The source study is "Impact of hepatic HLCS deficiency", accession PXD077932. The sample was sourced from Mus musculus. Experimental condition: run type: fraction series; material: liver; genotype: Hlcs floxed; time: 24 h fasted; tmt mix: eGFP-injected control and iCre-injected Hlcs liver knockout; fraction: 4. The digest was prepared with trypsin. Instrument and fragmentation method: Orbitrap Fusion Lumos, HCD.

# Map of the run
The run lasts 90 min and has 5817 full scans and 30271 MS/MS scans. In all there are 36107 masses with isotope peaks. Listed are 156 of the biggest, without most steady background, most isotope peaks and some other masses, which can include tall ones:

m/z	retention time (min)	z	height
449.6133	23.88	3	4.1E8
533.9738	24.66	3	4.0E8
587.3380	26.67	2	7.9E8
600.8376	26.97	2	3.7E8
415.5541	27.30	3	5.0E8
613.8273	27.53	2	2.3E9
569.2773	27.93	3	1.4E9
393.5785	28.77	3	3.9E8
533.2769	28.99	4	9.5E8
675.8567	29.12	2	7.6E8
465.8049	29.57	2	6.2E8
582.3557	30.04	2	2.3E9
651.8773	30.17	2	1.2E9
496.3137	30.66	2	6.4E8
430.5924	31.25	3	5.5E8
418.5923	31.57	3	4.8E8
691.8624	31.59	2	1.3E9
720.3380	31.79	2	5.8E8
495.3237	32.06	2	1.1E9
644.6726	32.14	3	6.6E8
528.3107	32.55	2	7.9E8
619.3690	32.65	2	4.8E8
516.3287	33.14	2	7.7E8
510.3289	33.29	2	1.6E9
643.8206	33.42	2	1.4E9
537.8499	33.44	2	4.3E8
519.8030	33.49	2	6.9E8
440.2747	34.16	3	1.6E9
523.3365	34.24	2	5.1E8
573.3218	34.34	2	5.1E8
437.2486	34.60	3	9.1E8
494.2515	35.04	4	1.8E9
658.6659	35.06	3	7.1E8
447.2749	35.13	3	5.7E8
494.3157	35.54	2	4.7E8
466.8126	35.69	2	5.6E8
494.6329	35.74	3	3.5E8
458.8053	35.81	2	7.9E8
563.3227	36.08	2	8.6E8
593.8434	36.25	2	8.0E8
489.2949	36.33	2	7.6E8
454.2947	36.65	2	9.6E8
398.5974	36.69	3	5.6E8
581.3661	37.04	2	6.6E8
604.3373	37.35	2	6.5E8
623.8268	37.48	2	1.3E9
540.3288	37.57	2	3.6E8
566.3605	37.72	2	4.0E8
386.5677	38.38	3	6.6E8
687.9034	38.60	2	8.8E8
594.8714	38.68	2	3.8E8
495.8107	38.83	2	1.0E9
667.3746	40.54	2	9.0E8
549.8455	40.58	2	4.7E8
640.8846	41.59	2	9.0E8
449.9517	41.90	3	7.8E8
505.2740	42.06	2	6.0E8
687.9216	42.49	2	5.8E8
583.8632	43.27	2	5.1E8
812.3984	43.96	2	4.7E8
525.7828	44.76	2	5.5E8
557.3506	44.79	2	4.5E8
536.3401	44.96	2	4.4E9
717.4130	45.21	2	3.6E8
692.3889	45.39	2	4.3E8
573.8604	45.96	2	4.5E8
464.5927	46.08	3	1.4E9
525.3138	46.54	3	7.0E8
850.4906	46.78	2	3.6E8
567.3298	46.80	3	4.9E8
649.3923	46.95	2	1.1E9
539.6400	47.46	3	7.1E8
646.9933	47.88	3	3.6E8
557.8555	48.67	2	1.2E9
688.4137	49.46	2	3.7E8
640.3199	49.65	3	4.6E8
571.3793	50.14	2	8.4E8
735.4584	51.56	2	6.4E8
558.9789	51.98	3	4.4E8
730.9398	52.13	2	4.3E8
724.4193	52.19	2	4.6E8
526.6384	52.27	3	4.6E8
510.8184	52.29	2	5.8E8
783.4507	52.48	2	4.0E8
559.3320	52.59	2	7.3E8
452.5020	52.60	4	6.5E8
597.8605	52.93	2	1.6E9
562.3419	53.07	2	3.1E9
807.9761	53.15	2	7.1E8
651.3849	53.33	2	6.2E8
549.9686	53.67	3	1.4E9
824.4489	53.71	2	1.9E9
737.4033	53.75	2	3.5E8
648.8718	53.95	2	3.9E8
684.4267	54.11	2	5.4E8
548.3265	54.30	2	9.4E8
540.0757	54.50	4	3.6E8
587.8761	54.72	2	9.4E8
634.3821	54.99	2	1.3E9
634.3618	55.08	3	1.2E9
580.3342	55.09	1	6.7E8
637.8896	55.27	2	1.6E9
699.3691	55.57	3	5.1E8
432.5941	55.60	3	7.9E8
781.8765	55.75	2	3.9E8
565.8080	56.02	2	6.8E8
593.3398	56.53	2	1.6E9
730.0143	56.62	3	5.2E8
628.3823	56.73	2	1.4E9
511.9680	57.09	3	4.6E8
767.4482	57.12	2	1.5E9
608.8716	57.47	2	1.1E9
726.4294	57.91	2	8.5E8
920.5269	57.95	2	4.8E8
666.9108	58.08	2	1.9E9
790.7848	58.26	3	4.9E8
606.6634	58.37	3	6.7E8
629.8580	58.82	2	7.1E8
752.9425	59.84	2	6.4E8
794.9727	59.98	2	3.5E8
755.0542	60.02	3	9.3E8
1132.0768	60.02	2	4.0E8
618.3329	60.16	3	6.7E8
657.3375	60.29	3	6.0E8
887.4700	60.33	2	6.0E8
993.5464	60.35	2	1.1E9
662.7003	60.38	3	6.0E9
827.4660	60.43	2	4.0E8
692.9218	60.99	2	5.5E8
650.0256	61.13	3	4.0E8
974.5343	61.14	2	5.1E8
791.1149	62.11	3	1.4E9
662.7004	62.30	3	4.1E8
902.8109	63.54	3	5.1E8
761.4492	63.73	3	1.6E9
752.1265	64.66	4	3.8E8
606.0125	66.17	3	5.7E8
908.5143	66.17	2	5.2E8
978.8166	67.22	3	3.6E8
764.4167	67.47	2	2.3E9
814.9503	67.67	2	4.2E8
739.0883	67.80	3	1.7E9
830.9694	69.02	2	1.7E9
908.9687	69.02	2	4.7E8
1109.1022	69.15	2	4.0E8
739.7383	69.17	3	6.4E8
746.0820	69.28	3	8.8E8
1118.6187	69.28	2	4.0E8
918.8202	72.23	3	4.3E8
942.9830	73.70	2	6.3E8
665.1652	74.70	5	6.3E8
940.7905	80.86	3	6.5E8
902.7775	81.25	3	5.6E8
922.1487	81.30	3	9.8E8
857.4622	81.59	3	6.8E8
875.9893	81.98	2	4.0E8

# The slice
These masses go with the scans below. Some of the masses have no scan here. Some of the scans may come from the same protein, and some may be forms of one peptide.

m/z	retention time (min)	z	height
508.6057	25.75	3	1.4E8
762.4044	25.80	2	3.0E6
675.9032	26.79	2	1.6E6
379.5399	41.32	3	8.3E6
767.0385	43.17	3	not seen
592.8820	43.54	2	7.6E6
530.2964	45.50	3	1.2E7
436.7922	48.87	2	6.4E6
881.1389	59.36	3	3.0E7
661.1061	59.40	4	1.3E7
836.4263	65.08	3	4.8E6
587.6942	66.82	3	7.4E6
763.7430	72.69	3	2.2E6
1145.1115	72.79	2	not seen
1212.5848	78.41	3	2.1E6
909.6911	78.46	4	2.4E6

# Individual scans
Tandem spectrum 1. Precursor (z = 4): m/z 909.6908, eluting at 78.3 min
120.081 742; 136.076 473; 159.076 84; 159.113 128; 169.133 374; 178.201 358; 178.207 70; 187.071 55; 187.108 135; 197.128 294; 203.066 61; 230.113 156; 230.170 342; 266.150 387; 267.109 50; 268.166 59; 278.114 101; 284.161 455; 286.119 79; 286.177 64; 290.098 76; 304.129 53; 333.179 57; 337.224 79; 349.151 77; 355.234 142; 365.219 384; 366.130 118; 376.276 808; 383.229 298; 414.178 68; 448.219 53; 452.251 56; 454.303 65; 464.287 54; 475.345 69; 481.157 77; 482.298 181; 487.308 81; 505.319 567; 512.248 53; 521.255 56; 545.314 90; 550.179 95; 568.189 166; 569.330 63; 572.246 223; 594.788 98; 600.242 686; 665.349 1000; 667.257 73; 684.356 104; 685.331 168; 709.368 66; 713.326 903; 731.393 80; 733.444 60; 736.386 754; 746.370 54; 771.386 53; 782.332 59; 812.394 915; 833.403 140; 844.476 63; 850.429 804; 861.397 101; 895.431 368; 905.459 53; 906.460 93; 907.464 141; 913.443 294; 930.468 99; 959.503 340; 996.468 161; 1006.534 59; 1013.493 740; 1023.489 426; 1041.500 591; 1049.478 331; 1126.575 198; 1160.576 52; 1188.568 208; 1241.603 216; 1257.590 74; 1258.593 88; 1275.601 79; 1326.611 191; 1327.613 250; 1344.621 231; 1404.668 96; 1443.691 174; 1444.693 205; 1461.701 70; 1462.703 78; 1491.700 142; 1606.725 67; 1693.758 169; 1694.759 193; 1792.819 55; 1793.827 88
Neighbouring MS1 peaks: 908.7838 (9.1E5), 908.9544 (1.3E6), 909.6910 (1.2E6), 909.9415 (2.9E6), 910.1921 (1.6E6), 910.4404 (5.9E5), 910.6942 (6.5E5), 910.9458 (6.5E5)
Likeliest peptide: DAFEHIVTQFSSVPVSVVSDSYDIYNAC(+57.02)EK(+229.16)
Probability correct: 99%
Source protein: Nicotinamide phosphoribosyltransferase (Nampt, Q99KQ4)
Fragment assignments:
376.276 → y1
505.319 → y2
665.349 → y3
333.179 → y3^2+
736.386 → y4
850.429 → y5
1013.493 → y6
1126.575 → y7
1241.603 → y8
1404.668 → y9
1491.700 → y10
1606.725 → y11
1693.758 → y12
1792.819 → y13
187.071 → b2
600.242 → b5
713.326 → b6
812.394 → b7
913.443 → b8
1041.500 → b9
521.255 → b9^2+
1188.568 → b10
594.788 → b10^2+
1275.601 → b11
1461.701 → b13
487.308 → y2-18
833.403 → y5-17
996.468 → y6-17
895.431 → b8-18
448.219 → b8-18^2+
1023.489 → b9-18
512.248 → b9-18^2+
1257.590 → b11-18
1344.621 → b12-18
1443.691 → b13-18
159.076 → a2
572.246 → a5
685.331 → a6
1160.576 → a10
159.113 → SV-28 internal
169.133 → VP-28 internal
187.108 → SV internal
197.128 → VP internal
203.066 → SD internal
230.113 → TQ internal
266.150 → SVP-18 internal
267.109 → EH internal
268.166 → VSV-18 internal
278.114 → YN internal
284.161 → SVP internal
286.177 → VSV internal
290.098 → SDS internal
349.151 → YNA internal
366.130 → DSY internal
383.229 → SVPV internal
414.178 → FEH internal
481.157 → DSYD internal
482.298 → PVSVV internal
569.330 → PVSVVS internal
120.081 → Imm-F
136.076 → Imm-Y
230.170 → cleaved tag
1258.593 → b11-18 isotope
1444.693 → b13-18 isotope
1462.703 → b13 isotope
1694.759 → y12 isotope
1793.827 → y13 isotope

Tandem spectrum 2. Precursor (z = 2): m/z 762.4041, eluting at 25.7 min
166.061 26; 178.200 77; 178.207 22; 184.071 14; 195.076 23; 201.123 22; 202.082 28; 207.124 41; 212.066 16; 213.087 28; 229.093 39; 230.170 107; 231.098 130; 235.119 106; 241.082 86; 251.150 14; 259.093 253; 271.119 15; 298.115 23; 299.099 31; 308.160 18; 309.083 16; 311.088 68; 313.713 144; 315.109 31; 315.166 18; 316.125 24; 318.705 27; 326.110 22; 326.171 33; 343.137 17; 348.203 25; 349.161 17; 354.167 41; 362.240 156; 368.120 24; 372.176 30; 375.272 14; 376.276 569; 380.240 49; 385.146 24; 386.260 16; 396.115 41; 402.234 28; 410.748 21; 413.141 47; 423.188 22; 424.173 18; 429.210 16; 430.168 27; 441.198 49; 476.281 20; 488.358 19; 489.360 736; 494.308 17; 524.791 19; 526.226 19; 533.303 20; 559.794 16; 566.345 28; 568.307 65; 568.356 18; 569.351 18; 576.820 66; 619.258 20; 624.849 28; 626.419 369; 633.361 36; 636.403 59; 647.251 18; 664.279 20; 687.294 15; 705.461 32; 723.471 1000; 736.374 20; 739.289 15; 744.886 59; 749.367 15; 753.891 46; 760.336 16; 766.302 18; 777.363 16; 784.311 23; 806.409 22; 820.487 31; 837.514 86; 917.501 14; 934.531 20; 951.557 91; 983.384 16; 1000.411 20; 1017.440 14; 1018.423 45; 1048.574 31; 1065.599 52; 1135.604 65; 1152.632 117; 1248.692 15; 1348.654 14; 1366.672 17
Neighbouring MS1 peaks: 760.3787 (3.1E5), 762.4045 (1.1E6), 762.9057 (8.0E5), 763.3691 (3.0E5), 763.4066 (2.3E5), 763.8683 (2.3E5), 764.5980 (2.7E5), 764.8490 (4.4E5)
Likeliest peptide: EEISNNNPHLK(+229.16)
Probability correct: 99%
Source protein: GrpE protein homolog 1, mitochondrial (Grpel1, Q99LP6)
Fragment assignments:
376.276 → y1
489.360 → y2
626.419 → y3
723.471 → y4
837.514 → y5
951.557 → y6
476.281 → y6^2+
1065.599 → y7
533.303 → y7^2+
1152.632 → y8
576.820 → y8^2+
633.361 → y9^2+
259.093 → b2
372.176 → b3
687.294 → b6
705.461 → y4-18
820.487 → y5-17
410.748 → y5-17^2+
934.531 → y6-17
1048.574 → y7-17
524.791 → y7-17^2+
1135.604 → y8-17
568.307 → y8-17^2+
1248.692 → y9-17
624.849 → y9-17^2+
241.082 → b2-18
354.167 → b3-18
441.198 → b4-18
784.311 → b7-17
1017.440 → b9-18
1018.423 → b9-17
231.098 → a2
753.891 → p-17^2+
184.071 → SN-18 internal
201.123 → IS internal
202.082 → SN internal
207.124 → PH-28 internal
229.093 → NN internal
235.119 → PH internal
251.150 → HL internal
298.115 → SNN-18 internal
315.166 → ISN internal
316.125 → SNN internal
343.137 → NNN internal
348.203 → PHL internal
349.161 → NPH internal
429.210 → ISNN internal
430.168 → SNNN internal
230.170 → cleaved tag

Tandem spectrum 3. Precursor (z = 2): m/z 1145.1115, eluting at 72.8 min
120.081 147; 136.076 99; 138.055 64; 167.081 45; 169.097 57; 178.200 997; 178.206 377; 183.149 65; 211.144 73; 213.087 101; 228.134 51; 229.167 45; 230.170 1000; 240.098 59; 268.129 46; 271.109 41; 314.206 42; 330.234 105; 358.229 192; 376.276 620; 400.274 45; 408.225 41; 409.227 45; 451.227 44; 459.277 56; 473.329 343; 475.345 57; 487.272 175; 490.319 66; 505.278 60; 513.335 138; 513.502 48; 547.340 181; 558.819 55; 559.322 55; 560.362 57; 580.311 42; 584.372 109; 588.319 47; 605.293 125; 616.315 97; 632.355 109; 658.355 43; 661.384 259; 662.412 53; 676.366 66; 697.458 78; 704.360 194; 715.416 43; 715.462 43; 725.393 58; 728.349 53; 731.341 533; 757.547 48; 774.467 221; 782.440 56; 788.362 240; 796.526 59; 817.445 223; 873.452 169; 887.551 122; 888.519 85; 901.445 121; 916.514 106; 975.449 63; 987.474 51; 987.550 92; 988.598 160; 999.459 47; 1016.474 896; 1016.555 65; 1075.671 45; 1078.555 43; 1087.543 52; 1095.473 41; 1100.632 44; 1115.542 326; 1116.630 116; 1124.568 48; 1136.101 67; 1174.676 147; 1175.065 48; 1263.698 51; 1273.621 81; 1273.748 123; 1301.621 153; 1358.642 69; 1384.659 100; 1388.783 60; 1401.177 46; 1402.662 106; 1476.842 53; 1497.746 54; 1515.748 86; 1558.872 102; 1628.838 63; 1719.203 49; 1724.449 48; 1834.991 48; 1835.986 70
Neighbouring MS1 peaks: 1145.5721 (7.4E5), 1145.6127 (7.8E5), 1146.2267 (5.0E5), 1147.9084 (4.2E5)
Likeliest peptide: (+229.16)-QEEDGIDVWTLLNGNK(+229.16)
Probability correct: 99%
Source protein: Selenoprotein P (Selenop, P70274)
Fragment assignments:
376.276 → y1
490.319 → y2
547.340 → y3
661.384 → y4
774.467 → y5
887.551 → y6
988.598 → y7
1174.676 → y8
1273.748 → y9
1388.783 → y10
1558.872 → y12
358.229 → b1
487.272 → b2
616.315 → b3
731.341 → b4
788.362 → b5
901.445 → b6
1016.474 → b7
1115.542 → b8
1301.621 → b9
1402.662 → b10
1515.748 → b11
1628.838 → b12
1384.659 → b10-18
1497.746 → b11-18
330.234 → a1
459.277 → a2
588.319 → a3
873.452 → a6
1087.543 → a8
1273.621 → a9
1136.101 → p-18^2+
228.134 → LN internal
230.170 → cleaved tag

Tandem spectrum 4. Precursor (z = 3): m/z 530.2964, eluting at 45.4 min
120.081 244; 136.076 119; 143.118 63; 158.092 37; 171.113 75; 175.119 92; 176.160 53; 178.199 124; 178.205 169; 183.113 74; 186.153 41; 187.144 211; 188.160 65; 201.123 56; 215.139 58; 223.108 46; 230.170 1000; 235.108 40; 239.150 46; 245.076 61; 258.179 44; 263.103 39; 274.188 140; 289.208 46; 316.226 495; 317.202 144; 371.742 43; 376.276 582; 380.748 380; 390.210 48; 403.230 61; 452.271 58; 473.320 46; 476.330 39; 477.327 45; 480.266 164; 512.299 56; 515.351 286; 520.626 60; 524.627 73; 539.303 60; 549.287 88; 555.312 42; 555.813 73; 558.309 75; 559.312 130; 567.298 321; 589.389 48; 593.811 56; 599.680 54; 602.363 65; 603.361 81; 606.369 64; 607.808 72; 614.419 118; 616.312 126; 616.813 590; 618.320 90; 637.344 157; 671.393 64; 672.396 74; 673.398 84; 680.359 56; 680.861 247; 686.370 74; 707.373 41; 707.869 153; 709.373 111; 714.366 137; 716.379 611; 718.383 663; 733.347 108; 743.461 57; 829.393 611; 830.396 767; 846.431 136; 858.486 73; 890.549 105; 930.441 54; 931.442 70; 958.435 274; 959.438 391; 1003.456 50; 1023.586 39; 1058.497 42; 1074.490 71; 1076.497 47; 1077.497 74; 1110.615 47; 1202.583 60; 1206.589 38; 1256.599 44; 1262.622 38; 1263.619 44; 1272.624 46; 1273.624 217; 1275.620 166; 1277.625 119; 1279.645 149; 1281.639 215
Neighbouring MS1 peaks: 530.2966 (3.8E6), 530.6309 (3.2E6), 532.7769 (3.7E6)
Likeliest peptide: (+229.16)-SYSFDEVRK(+229.16)
Probability correct: 99%
Source protein: Nicotinamide phosphoribosyltransferase (Nampt, Q99KQ4)
Fragment assignments:
376.276 → y1
316.226 → y3^2+
380.748 → y4^2+
555.312 → y7^2+
317.202 → b1
480.266 → b2
567.298 → b3
714.366 → b4
829.393 → b5
958.435 → b6
515.351 → y2-17
258.179 → y2-17^2+
614.419 → y3-17
743.461 → y4-17
371.742 → y4-18^2+
858.486 → y5-17
549.287 → b3-18
289.208 → a1
452.271 → a2
539.303 → a3
686.370 → a4
930.441 → a6
120.081 → Imm-F
136.076 → Imm-Y
230.170 → cleaved tag

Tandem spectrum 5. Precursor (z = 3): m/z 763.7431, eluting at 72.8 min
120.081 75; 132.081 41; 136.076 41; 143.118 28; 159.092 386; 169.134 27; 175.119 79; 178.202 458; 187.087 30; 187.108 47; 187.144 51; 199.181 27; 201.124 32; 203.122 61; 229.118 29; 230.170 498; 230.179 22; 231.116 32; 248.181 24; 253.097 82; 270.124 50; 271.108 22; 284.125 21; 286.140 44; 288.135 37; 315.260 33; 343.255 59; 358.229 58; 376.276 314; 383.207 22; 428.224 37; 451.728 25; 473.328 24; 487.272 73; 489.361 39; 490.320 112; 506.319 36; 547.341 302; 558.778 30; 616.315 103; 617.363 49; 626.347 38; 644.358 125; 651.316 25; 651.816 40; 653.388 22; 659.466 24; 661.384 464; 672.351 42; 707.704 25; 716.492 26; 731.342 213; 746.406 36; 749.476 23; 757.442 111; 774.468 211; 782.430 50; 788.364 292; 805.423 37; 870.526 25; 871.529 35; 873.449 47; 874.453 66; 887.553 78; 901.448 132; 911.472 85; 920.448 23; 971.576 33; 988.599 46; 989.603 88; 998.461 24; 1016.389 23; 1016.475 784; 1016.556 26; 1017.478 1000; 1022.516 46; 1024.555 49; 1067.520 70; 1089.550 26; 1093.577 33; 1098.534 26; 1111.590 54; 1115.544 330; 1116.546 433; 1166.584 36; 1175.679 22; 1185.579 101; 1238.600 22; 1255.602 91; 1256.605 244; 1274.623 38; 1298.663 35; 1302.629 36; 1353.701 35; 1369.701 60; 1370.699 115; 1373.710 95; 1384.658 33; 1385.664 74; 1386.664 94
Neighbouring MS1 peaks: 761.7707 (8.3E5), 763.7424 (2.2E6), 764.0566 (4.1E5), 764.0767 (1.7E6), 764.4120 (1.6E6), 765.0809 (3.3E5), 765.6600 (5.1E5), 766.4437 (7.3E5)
Same neutral mass as scan 3, in a different charge state and at about the same time. Recurring here: that scan's b8, y1, y2, y3, y4, y5, y6 and y7.
Likeliest peptide: (+229.16)-QEEDGIDVWTLLNGNK(+229.16)
Probability correct: 99%
Source protein: Selenoprotein P (Selenop, P70274)
Fragment assignments:
376.276 → y1
490.320 → y2
547.341 → y3
661.384 → y4
774.468 → y5
887.553 → y6
988.599 → y7
358.229 → b1
487.272 → b2
616.315 → b3
731.342 → b4
788.364 → b5
901.448 → b6
1016.475 → b7
1115.544 → b8
644.358 → y4-17
757.442 → y5-17
870.526 → y6-17
971.576 → y7-17
998.461 → b7-18
1384.658 → b10-18
873.449 → a6
201.124 → ID-28 internal
229.118 → ID internal
270.124 → WT-18 internal
286.140 → DGI internal
288.135 → WT internal
159.092 → Imm-W
230.170 → cleaved tag
1017.478 → b7 isotope
1116.546 → b8 isotope

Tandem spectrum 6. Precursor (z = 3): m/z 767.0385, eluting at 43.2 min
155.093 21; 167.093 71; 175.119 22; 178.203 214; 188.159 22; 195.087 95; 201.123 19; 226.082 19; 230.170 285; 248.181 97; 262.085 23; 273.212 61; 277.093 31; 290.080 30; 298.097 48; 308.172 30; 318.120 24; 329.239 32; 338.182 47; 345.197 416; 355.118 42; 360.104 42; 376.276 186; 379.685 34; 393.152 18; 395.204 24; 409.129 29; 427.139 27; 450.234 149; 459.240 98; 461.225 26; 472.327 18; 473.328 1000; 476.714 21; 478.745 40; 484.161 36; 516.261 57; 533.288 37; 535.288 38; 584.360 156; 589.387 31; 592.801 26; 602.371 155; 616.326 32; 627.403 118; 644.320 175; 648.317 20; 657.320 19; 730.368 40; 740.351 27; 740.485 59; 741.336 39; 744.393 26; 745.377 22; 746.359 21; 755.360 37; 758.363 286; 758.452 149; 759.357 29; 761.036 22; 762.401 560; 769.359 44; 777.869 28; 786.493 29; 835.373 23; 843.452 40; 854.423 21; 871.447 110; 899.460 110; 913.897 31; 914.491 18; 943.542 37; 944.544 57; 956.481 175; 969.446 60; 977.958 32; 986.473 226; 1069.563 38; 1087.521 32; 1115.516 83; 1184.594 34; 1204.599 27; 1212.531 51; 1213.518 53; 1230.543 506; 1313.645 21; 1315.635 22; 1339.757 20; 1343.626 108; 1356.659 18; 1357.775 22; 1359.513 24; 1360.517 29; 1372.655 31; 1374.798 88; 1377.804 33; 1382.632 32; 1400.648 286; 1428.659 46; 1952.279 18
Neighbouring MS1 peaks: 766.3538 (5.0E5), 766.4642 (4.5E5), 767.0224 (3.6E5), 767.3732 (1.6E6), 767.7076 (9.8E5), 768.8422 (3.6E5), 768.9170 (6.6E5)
Likeliest peptide: (+229.16)-N(+0.98)NGQNLDEDLGHC(+57.02)EPK(+229.16)
Probability correct: 95%
Source protein: GrpE protein homolog 1, mitochondrial (Grpel1, Q99LP6)
Fragment assignments:
376.276 → y1
473.328 → y2
602.371 → y3
762.401 → y4
899.460 → y5
450.234 → y5^2+
956.481 → y6
478.745 → y6^2+
1069.563 → y7
535.288 → y7^2+
1184.594 → y8
592.801 → y8^2+
1313.645 → y9
657.320 → y9^2+
1428.659 → y10
977.958 → y15^2+
345.197 → b1
459.240 → b2
516.261 → b3
644.320 → b4
758.363 → b5
871.447 → b6
986.473 → b7
1115.516 → b8
1230.543 → b9
1343.626 → b10
1400.648 → b11
769.359 → b12^2+
913.897 → b14^2+
584.360 → y3-18
744.393 → y4-18
745.377 → y4-17
648.317 → y9-18^2+
740.351 → b5-18
741.336 → b5-17
854.423 → b6-17
969.446 → b7-17
1212.531 → b9-18
1213.518 → b9-17
1382.632 → b11-18
616.326 → a4
730.368 → a5
843.452 → a6
1087.521 → a8
1315.635 → a10
1372.655 → a11
761.036 → p-18^3+
167.093 → GH-28 internal
195.087 → GH internal
262.085 → C(+57.02)E-28 internal
290.080 → C(+57.02)E internal
298.097 → HC(+57.02) internal
308.172 → LGH internal
355.118 → GHC(+57.02) internal
360.104 → DED internal
409.129 → HC(+57.02)E-18 internal
427.139 → HC(+57.02)E internal
484.161 → GHC(+57.02)E internal
230.170 → cleaved tag

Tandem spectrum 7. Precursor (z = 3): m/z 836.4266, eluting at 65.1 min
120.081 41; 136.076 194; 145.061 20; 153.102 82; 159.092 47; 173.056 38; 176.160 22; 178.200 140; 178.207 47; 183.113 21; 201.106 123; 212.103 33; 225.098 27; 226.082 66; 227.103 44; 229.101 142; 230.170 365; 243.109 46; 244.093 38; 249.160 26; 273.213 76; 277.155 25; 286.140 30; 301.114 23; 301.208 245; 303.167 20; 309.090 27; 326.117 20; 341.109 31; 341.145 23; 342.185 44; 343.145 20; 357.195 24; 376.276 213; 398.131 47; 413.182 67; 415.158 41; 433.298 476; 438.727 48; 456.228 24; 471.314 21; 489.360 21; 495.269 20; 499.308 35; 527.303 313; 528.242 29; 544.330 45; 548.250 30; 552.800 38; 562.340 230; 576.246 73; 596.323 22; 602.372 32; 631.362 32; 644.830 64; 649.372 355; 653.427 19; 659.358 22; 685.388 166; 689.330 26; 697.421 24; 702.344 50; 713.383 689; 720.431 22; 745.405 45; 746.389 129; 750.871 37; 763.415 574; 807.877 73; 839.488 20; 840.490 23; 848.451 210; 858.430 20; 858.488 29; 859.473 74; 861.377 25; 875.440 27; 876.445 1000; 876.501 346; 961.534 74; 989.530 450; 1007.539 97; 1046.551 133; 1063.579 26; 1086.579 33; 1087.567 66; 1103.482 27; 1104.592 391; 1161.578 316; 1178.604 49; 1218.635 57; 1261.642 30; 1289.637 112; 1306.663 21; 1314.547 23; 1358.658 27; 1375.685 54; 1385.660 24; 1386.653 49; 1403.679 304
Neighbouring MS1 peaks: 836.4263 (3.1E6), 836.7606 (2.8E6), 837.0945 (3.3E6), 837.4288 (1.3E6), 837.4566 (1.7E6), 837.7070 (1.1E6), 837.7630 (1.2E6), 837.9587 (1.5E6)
Likeliest peptide: (+229.16)-APEWYIGDQNPMLNSEGK(+229.16)
Probability correct: 99%
Source protein: Selenoprotein P (Selenop, P70274)
Fragment assignments:
376.276 → y1
433.298 → y2
562.340 → y3
649.372 → y4
763.415 → y5
876.501 → y6
1007.539 → y7
1104.592 → y8
552.800 → y8^2+
1218.635 → y9
301.208 → b1
527.303 → b3
713.383 → b4
876.445 → b5
989.530 → b6
1046.551 → b7
1161.578 → b8
1289.637 → b9
1403.679 → b10
544.330 → y3-18
631.362 → y4-18
745.405 → y5-18
746.389 → y5-17
858.488 → y6-18
859.473 → y6-17
495.269 → y7-18^2+
1086.579 → y8-18
1087.567 → y8-17
750.871 → y12-18^2+
858.430 → b5-18
1385.660 → b10-18
1386.653 → b10-17
273.213 → a1
499.308 → a3
685.388 → a4
848.451 → a5
961.534 → a6
1261.642 → a9
1375.685 → a10
145.061 → GD-28 internal
173.056 → GD internal
201.106 → PM-28 internal
212.103 → NP internal
227.103 → PE internal
229.101 → PM internal
243.109 → QN internal
244.093 → DQ internal
249.160 → YI-28 internal
277.155 → YI internal
286.140 → IGD internal
301.114 → GDQ internal
342.185 → PML internal
343.145 → NPM internal
413.182 → PEW internal
415.158 → GDQN internal
456.228 → NPML internal
576.246 → PEWY internal
689.330 → PEWYI internal
136.076 → Imm-Y
159.092 → Imm-W
230.170 → cleaved tag

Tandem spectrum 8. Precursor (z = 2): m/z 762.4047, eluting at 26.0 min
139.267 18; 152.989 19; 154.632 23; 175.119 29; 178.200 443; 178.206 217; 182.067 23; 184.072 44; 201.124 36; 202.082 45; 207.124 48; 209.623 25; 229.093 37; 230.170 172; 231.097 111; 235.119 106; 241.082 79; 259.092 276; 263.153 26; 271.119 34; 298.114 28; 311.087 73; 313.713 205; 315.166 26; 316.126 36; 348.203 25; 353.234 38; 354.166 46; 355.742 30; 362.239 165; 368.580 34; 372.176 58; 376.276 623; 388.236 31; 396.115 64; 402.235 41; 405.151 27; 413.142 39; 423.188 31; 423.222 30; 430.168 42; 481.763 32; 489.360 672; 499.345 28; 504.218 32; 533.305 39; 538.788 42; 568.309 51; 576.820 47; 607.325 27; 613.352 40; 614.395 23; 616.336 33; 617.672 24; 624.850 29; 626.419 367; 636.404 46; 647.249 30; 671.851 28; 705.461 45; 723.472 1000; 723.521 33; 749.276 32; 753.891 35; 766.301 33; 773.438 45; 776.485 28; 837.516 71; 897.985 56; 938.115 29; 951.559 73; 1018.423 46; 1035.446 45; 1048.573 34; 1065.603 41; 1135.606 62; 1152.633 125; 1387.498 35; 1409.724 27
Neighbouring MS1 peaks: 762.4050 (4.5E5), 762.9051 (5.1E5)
Same precursor as scan 2 and at about the same time. Shared peaks include that scan's y3, y4, y5, y6, y7, y7^2+, y8 and y8^2+.
Likeliest peptide: EEISNNNPHLK(+229.16)
Probability correct: 99%
Source protein: GrpE protein homolog 1, mitochondrial (Grpel1, Q99LP6)
Fragment assignments:
376.276 → y1
489.360 → y2
626.419 → y3
723.472 → y4
837.516 → y5
951.559 → y6
1065.603 → y7
533.305 → y7^2+
1152.633 → y8
576.820 → y8^2+
259.092 → b2
372.176 → b3
1035.446 → b9
705.461 → y4-18
1048.573 → y7-17
1135.606 → y8-17
568.309 → y8-17^2+
624.850 → y9-17^2+
241.082 → b2-18
354.166 → b3-18
1018.423 → b9-17
231.097 → a2
753.891 → p-17^2+
184.072 → SN-18 internal
201.124 → IS internal
202.082 → SN internal
207.124 → PH-28 internal
229.093 → NN internal
235.119 → PH internal
298.114 → SNN-18 internal
315.166 → ISN internal
316.126 → SNN internal
348.203 → PHL internal
430.168 → SNNN internal
230.170 → cleaved tag

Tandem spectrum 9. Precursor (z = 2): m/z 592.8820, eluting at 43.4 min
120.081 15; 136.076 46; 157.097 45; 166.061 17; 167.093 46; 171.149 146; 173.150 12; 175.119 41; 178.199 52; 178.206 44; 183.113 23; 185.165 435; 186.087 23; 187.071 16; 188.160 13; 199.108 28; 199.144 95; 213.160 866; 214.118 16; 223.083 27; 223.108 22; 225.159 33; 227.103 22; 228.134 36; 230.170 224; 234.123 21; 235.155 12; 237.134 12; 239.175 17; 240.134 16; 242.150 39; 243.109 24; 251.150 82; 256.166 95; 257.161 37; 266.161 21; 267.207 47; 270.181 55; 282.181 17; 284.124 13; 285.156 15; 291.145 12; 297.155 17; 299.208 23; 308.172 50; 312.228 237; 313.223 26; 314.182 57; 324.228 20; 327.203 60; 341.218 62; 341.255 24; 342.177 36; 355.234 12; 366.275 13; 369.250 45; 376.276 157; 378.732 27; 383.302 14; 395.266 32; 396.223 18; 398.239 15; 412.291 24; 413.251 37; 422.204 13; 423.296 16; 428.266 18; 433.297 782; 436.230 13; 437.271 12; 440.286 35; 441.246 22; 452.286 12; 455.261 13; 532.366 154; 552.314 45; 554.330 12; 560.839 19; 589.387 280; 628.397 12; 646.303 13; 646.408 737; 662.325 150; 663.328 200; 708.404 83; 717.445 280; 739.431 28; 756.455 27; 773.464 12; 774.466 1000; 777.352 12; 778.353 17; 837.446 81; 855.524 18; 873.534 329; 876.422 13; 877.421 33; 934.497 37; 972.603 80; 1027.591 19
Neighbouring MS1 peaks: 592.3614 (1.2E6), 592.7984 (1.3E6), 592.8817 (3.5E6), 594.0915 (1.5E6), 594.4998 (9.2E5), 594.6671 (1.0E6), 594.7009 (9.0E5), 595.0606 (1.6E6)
Likeliest peptide: LVVVGAGGVGK(+229.16)
Probability correct: 99%
Source protein: GTPase KRas (Kras, P32883) (or a close relative)
Fragment assignments:
376.276 → y1
433.297 → y2
532.366 → y3
589.387 → y4
646.408 → y5
717.445 → y6
774.466 → y7
873.534 → y8
437.271 → y8^2+
972.603 → y9
213.160 → b2
312.228 → b3
185.165 → a2
157.097 → VG internal
171.149 → VV-28 internal
186.087 → GAG internal
199.144 → VV internal
214.118 → GGV internal
228.134 → VGA internal
243.109 → GAGG internal
256.166 → VVG internal
285.156 → VGAG internal
327.203 → VVGA internal
355.234 → VVVG internal
230.170 → cleaved tag

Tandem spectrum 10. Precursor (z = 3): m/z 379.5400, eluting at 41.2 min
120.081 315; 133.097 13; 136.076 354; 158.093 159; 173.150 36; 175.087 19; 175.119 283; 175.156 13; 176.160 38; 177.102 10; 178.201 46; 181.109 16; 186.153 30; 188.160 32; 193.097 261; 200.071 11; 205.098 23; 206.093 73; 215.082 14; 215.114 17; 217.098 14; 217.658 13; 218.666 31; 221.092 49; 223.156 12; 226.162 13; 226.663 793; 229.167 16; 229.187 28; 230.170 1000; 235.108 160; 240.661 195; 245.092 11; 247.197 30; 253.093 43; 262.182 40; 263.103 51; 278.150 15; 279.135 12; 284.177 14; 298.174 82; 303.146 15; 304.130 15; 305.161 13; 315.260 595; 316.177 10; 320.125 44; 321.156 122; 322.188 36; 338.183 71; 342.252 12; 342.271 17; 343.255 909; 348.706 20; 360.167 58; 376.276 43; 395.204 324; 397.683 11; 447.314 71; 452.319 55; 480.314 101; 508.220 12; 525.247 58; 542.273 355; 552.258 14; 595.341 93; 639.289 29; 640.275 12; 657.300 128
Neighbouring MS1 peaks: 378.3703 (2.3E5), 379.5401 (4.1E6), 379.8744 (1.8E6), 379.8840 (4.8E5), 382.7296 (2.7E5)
Likeliest peptide: (+229.16)-LHDFGYR
Probability correct: 99%
Source protein: Nicotinamide phosphoribosyltransferase (Nampt, Q99KQ4)
Fragment assignments:
175.119 → y1
338.183 → y2
395.204 → y3
542.273 → y4
657.300 → y5
397.683 → y6^2+
343.255 → b1
480.314 → b2
240.661 → b2^2+
595.341 → b3
298.174 → b3^2+
158.093 → y1-17
321.156 → y2-17
525.247 → y4-17
639.289 → y5-18
640.275 → y5-17
315.260 → a1
452.319 → a2
177.102 → FG-28 internal
193.097 → GY-28 internal
205.098 → FG internal
221.092 → GY internal
235.108 → DF-28 internal
253.093 → HD internal
263.103 → DF internal
320.125 → DFG internal
120.081 → Imm-F
136.076 → Imm-Y
230.170 → cleaved tag

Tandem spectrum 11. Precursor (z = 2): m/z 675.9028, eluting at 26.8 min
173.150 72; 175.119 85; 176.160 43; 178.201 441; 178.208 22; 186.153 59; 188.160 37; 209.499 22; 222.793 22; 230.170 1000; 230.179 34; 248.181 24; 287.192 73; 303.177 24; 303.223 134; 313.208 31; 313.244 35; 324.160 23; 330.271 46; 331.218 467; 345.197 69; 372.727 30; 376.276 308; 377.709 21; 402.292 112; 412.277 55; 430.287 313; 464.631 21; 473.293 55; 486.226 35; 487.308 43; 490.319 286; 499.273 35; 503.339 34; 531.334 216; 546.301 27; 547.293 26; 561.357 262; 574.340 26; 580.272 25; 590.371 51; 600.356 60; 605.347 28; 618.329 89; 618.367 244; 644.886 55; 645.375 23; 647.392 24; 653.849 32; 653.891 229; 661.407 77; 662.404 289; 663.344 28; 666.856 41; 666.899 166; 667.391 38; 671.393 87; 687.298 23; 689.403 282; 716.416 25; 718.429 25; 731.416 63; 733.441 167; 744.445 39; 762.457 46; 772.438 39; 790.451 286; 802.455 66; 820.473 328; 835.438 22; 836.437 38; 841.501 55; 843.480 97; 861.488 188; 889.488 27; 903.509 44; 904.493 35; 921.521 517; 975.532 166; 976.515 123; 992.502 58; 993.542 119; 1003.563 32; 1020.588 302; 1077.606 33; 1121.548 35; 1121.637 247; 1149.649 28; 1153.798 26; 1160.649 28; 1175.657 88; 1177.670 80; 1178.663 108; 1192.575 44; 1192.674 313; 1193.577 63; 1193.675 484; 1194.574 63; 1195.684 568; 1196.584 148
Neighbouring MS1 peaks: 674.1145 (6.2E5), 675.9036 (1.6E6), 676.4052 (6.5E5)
Likeliest peptide: (+229.16)-TVTSATANK(+229.16)
Probability correct: 99%
Source protein: Selenoprotein P (Selenop, P70274)
Fragment assignments:
376.276 → y1
490.319 → y2
561.357 → y3
662.404 → y4
733.441 → y5
820.473 → y6
921.521 → y7
1020.588 → y8
331.218 → b1
430.287 → b2
531.334 → b3
618.367 → b4
689.403 → b5
790.451 → b6
861.488 → b7
975.532 → b8
473.293 → y2-17
645.375 → y4-17
716.416 → y5-17
802.455 → y6-18
903.509 → y7-18
904.493 → y7-17
1003.563 → y8-17
412.277 → b2-18
600.356 → b4-18
671.393 → b5-18
772.438 → b6-18
843.480 → b7-18
303.223 → a1
402.292 → a2
503.339 → a3
590.371 → a4
661.407 → a5
762.457 → a6
666.899 → p-18^2+
667.391 → p-17^2+
230.170 → cleaved tag

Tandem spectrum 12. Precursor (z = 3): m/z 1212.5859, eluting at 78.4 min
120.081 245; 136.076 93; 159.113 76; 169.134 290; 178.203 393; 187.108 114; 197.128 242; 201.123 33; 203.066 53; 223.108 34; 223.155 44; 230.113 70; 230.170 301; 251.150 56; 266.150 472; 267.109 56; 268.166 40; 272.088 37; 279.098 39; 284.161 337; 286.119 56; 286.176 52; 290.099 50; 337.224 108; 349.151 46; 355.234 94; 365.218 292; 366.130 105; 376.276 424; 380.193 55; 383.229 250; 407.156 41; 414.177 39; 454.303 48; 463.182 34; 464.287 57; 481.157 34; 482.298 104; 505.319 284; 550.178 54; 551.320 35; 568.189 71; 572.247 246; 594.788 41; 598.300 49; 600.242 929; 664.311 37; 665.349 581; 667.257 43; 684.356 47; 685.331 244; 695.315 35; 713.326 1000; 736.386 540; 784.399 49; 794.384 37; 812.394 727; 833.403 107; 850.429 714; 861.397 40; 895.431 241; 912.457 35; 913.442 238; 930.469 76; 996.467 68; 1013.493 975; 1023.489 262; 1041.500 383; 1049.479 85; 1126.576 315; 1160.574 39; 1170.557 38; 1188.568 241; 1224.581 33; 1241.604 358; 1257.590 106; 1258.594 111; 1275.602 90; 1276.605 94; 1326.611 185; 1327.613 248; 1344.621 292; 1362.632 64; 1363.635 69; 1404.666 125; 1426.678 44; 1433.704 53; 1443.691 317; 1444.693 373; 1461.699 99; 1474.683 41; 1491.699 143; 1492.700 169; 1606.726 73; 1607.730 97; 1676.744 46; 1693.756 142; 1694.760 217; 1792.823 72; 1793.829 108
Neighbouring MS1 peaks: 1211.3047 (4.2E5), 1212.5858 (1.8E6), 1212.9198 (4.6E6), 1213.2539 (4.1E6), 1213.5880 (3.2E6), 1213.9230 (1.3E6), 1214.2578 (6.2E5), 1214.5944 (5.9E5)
The same neutral mass as scan 1, in a different charge state and at about the same time. Recurring here: that scan's y6, y7, y8, y9, y10, y11, y12 and y13.
Likeliest peptide: DAFEHIVTQFSSVPVSVVSDSYDIYNAC(+57.02)EK(+229.16)
Probability correct: 99%
Source protein: Nicotinamide phosphoribosyltransferase (Nampt, Q99KQ4)
Fragment assignments:
376.276 → y1
505.319 → y2
665.349 → y3
736.386 → y4
850.429 → y5
1013.493 → y6
1126.576 → y7
1241.604 → y8
1404.666 → y9
1491.699 → y10
1606.726 → y11
1693.756 → y12
1792.823 → y13
463.182 → b4
600.242 → b5
713.326 → b6
812.394 → b7
913.442 → b8
1041.500 → b9
1188.568 → b10
594.788 → b10^2+
1275.602 → b11
1362.632 → b12
1461.699 → b13
833.403 → y5-17
996.467 → y6-17
1474.683 → y10-17
1676.744 → y12-17
695.315 → b6-18
794.384 → b7-18
895.431 → b8-18
1023.489 → b9-18
1170.557 → b10-18
1257.590 → b11-18
1344.621 → b12-18
1443.691 → b13-18
572.247 → a5
685.331 → a6
784.399 → a7
1160.574 → a10
1433.704 → a13
159.113 → SV-28 internal
169.134 → VP-28 internal
187.108 → SV internal
197.128 → VP internal
201.123 → VT internal
203.066 → SD internal
223.155 → HI-28 internal
230.113 → TQ internal
251.150 → HI internal
266.150 → SVP-18 internal
267.109 → EH internal
268.166 → VSV-18 internal
272.088 → SDS-18 internal
279.098 → YD internal
284.161 → SVP internal
286.176 → VSV internal
290.099 → SDS internal
349.151 → YNA internal
366.130 → DSY internal
380.193 → EHI internal
383.229 → SVPV internal
414.177 → FEH internal
481.157 → DSYD internal
482.298 → PVSVV internal
120.081 → Imm-F
136.076 → Imm-Y
230.170 → cleaved tag
1258.594 → b11-18 isotope
1276.605 → b11 isotope
1363.635 → b12 isotope
1444.693 → b13-18 isotope
1492.700 → y10 isotope
1607.730 → y11 isotope
1694.760 → y12 isotope
1793.829 → y13 isotope

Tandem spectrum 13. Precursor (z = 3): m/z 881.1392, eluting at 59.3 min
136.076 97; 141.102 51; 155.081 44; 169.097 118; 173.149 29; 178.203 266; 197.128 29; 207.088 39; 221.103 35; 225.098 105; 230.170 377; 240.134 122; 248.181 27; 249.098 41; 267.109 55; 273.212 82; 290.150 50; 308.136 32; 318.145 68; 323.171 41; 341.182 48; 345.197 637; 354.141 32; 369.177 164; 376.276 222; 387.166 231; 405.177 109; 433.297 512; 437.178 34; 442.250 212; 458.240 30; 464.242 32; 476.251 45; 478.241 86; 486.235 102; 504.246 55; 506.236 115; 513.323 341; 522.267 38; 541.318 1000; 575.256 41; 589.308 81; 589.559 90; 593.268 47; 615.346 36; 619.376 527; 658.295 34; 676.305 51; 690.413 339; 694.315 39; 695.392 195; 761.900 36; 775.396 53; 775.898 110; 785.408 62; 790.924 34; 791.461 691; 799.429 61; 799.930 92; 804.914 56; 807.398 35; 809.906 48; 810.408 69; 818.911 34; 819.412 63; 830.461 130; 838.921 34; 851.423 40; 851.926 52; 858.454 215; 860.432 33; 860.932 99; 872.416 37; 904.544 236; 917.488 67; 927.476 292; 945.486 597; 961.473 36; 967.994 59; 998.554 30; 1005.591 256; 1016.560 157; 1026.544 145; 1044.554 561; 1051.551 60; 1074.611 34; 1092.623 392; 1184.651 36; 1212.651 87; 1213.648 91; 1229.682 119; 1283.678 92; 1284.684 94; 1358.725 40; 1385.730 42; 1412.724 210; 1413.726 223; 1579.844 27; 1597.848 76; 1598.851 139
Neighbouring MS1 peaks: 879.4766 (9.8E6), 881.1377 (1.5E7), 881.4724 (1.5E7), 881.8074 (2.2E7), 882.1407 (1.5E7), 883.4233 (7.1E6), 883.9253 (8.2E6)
Likeliest peptide: (+229.16)-DPVPGYSVPAAEHSTITAWGK(+229.16)
Probability correct: 99%
Source protein: Nicotinamide phosphoribosyltransferase (Nampt, Q99KQ4)
Fragment assignments:
376.276 → y1
433.297 → y2
619.376 → y3
690.413 → y4
791.461 → y5
904.544 → y6
1005.591 → y7
1092.623 → y8
1229.682 → y9
615.346 → y9^2+
1358.725 → y10
1597.848 → y13
799.429 → y13^2+
345.197 → b1
442.250 → b2
541.318 → b3
695.392 → b5
858.454 → b6
945.486 → b7
1044.554 → b8
1212.651 → b10
1283.678 → b11
1412.724 → b12
775.396 → b13^2+
818.911 → b14^2+
1074.611 → y8-18
1579.844 → y13-18
927.476 → b7-18
1026.544 → b8-18
809.906 → b14-18^2+
860.432 → b15-18^2+
513.323 → a3
830.461 → a6
917.488 → a7
1016.560 → a8
1184.651 → a10
141.102 → PA-28 internal
155.081 → PG internal
169.097 → PA internal
197.128 → PV internal
207.088 → HS-18 internal
225.098 → HS internal
240.134 → PAA internal
249.098 → EH-18 internal
267.109 → EH internal
318.145 → PGY internal
354.141 → EHS internal
369.177 → PAAE internal
405.177 → PGYS internal
504.246 → PGYSV internal
506.236 → PAAEH internal
593.268 → PAAEHS internal
136.076 → Imm-Y
230.170 → cleaved tag
799.930 → y13^2+ isotope
810.408 → b14-18^2+ isotope
819.412 → b14^2+ isotope
1213.648 → b10 isotope
1284.684 → b11 isotope
1413.726 → b12 isotope
1598.851 → y13 isotope

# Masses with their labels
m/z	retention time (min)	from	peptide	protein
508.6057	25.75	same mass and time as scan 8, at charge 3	EEISNNNPHLK(+229.16)	Grpel1
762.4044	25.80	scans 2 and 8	EEISNNNPHLK(+229.16)	Grpel1
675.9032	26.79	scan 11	(+229.16)-TVTSATANK(+229.16)	Selenop
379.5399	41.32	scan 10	(+229.16)-LHDFGYR	Nampt
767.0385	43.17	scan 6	(+229.16)-N(+0.98)NGQNLDEDLGHC(+57.02)EPK(+229.16)	Grpel1
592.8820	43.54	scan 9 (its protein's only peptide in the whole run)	LVVVGAGGVGK(+229.16)	Kras (or a close relative) (rests on one peptide)
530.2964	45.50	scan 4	(+229.16)-SYSFDEVRK(+229.16)	Nampt
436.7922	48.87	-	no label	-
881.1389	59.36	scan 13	(+229.16)-DPVPGYSVPAAEHSTITAWGK(+229.16)	Nampt
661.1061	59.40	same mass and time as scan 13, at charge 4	(+229.16)-DPVPGYSVPAAEHSTITAWGK(+229.16)	Nampt
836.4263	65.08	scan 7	(+229.16)-APEWYIGDQNPMLNSEGK(+229.16)	Selenop
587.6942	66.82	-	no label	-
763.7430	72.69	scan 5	(+229.16)-QEEDGIDVWTLLNGNK(+229.16)	Selenop
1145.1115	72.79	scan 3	(+229.16)-QEEDGIDVWTLLNGNK(+229.16)	Selenop
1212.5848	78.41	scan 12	DAFEHIVTQFSSVPVSVVSDSYDIYNAC(+57.02)EK(+229.16)	Nampt
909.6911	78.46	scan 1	DAFEHIVTQFSSVPVSVVSDSYDIYNAC(+57.02)EK(+229.16)	Nampt

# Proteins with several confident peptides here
- Scans 1, 4, 10, 12 and 13: 4 peptides of Nicotinamide phosphoribosyltransferase (Nampt, Q99KQ4). These scans cover residues 190-196, 235-255, 260-289 and 470-478 of its 491 residues.
- Scans 2, 6 and 8: 2 peptides of GrpE protein homolog 1, mitochondrial (Grpel1, Q99LP6). These scans cover residues 35-50 and 128-138 of its 217 residues.
- Scans 3, 5, 7 and 11: 3 peptides of Selenoprotein P (Selenop, P70274). These scans cover residues 31-48, 116-131 and 188-196 of its 380 residues.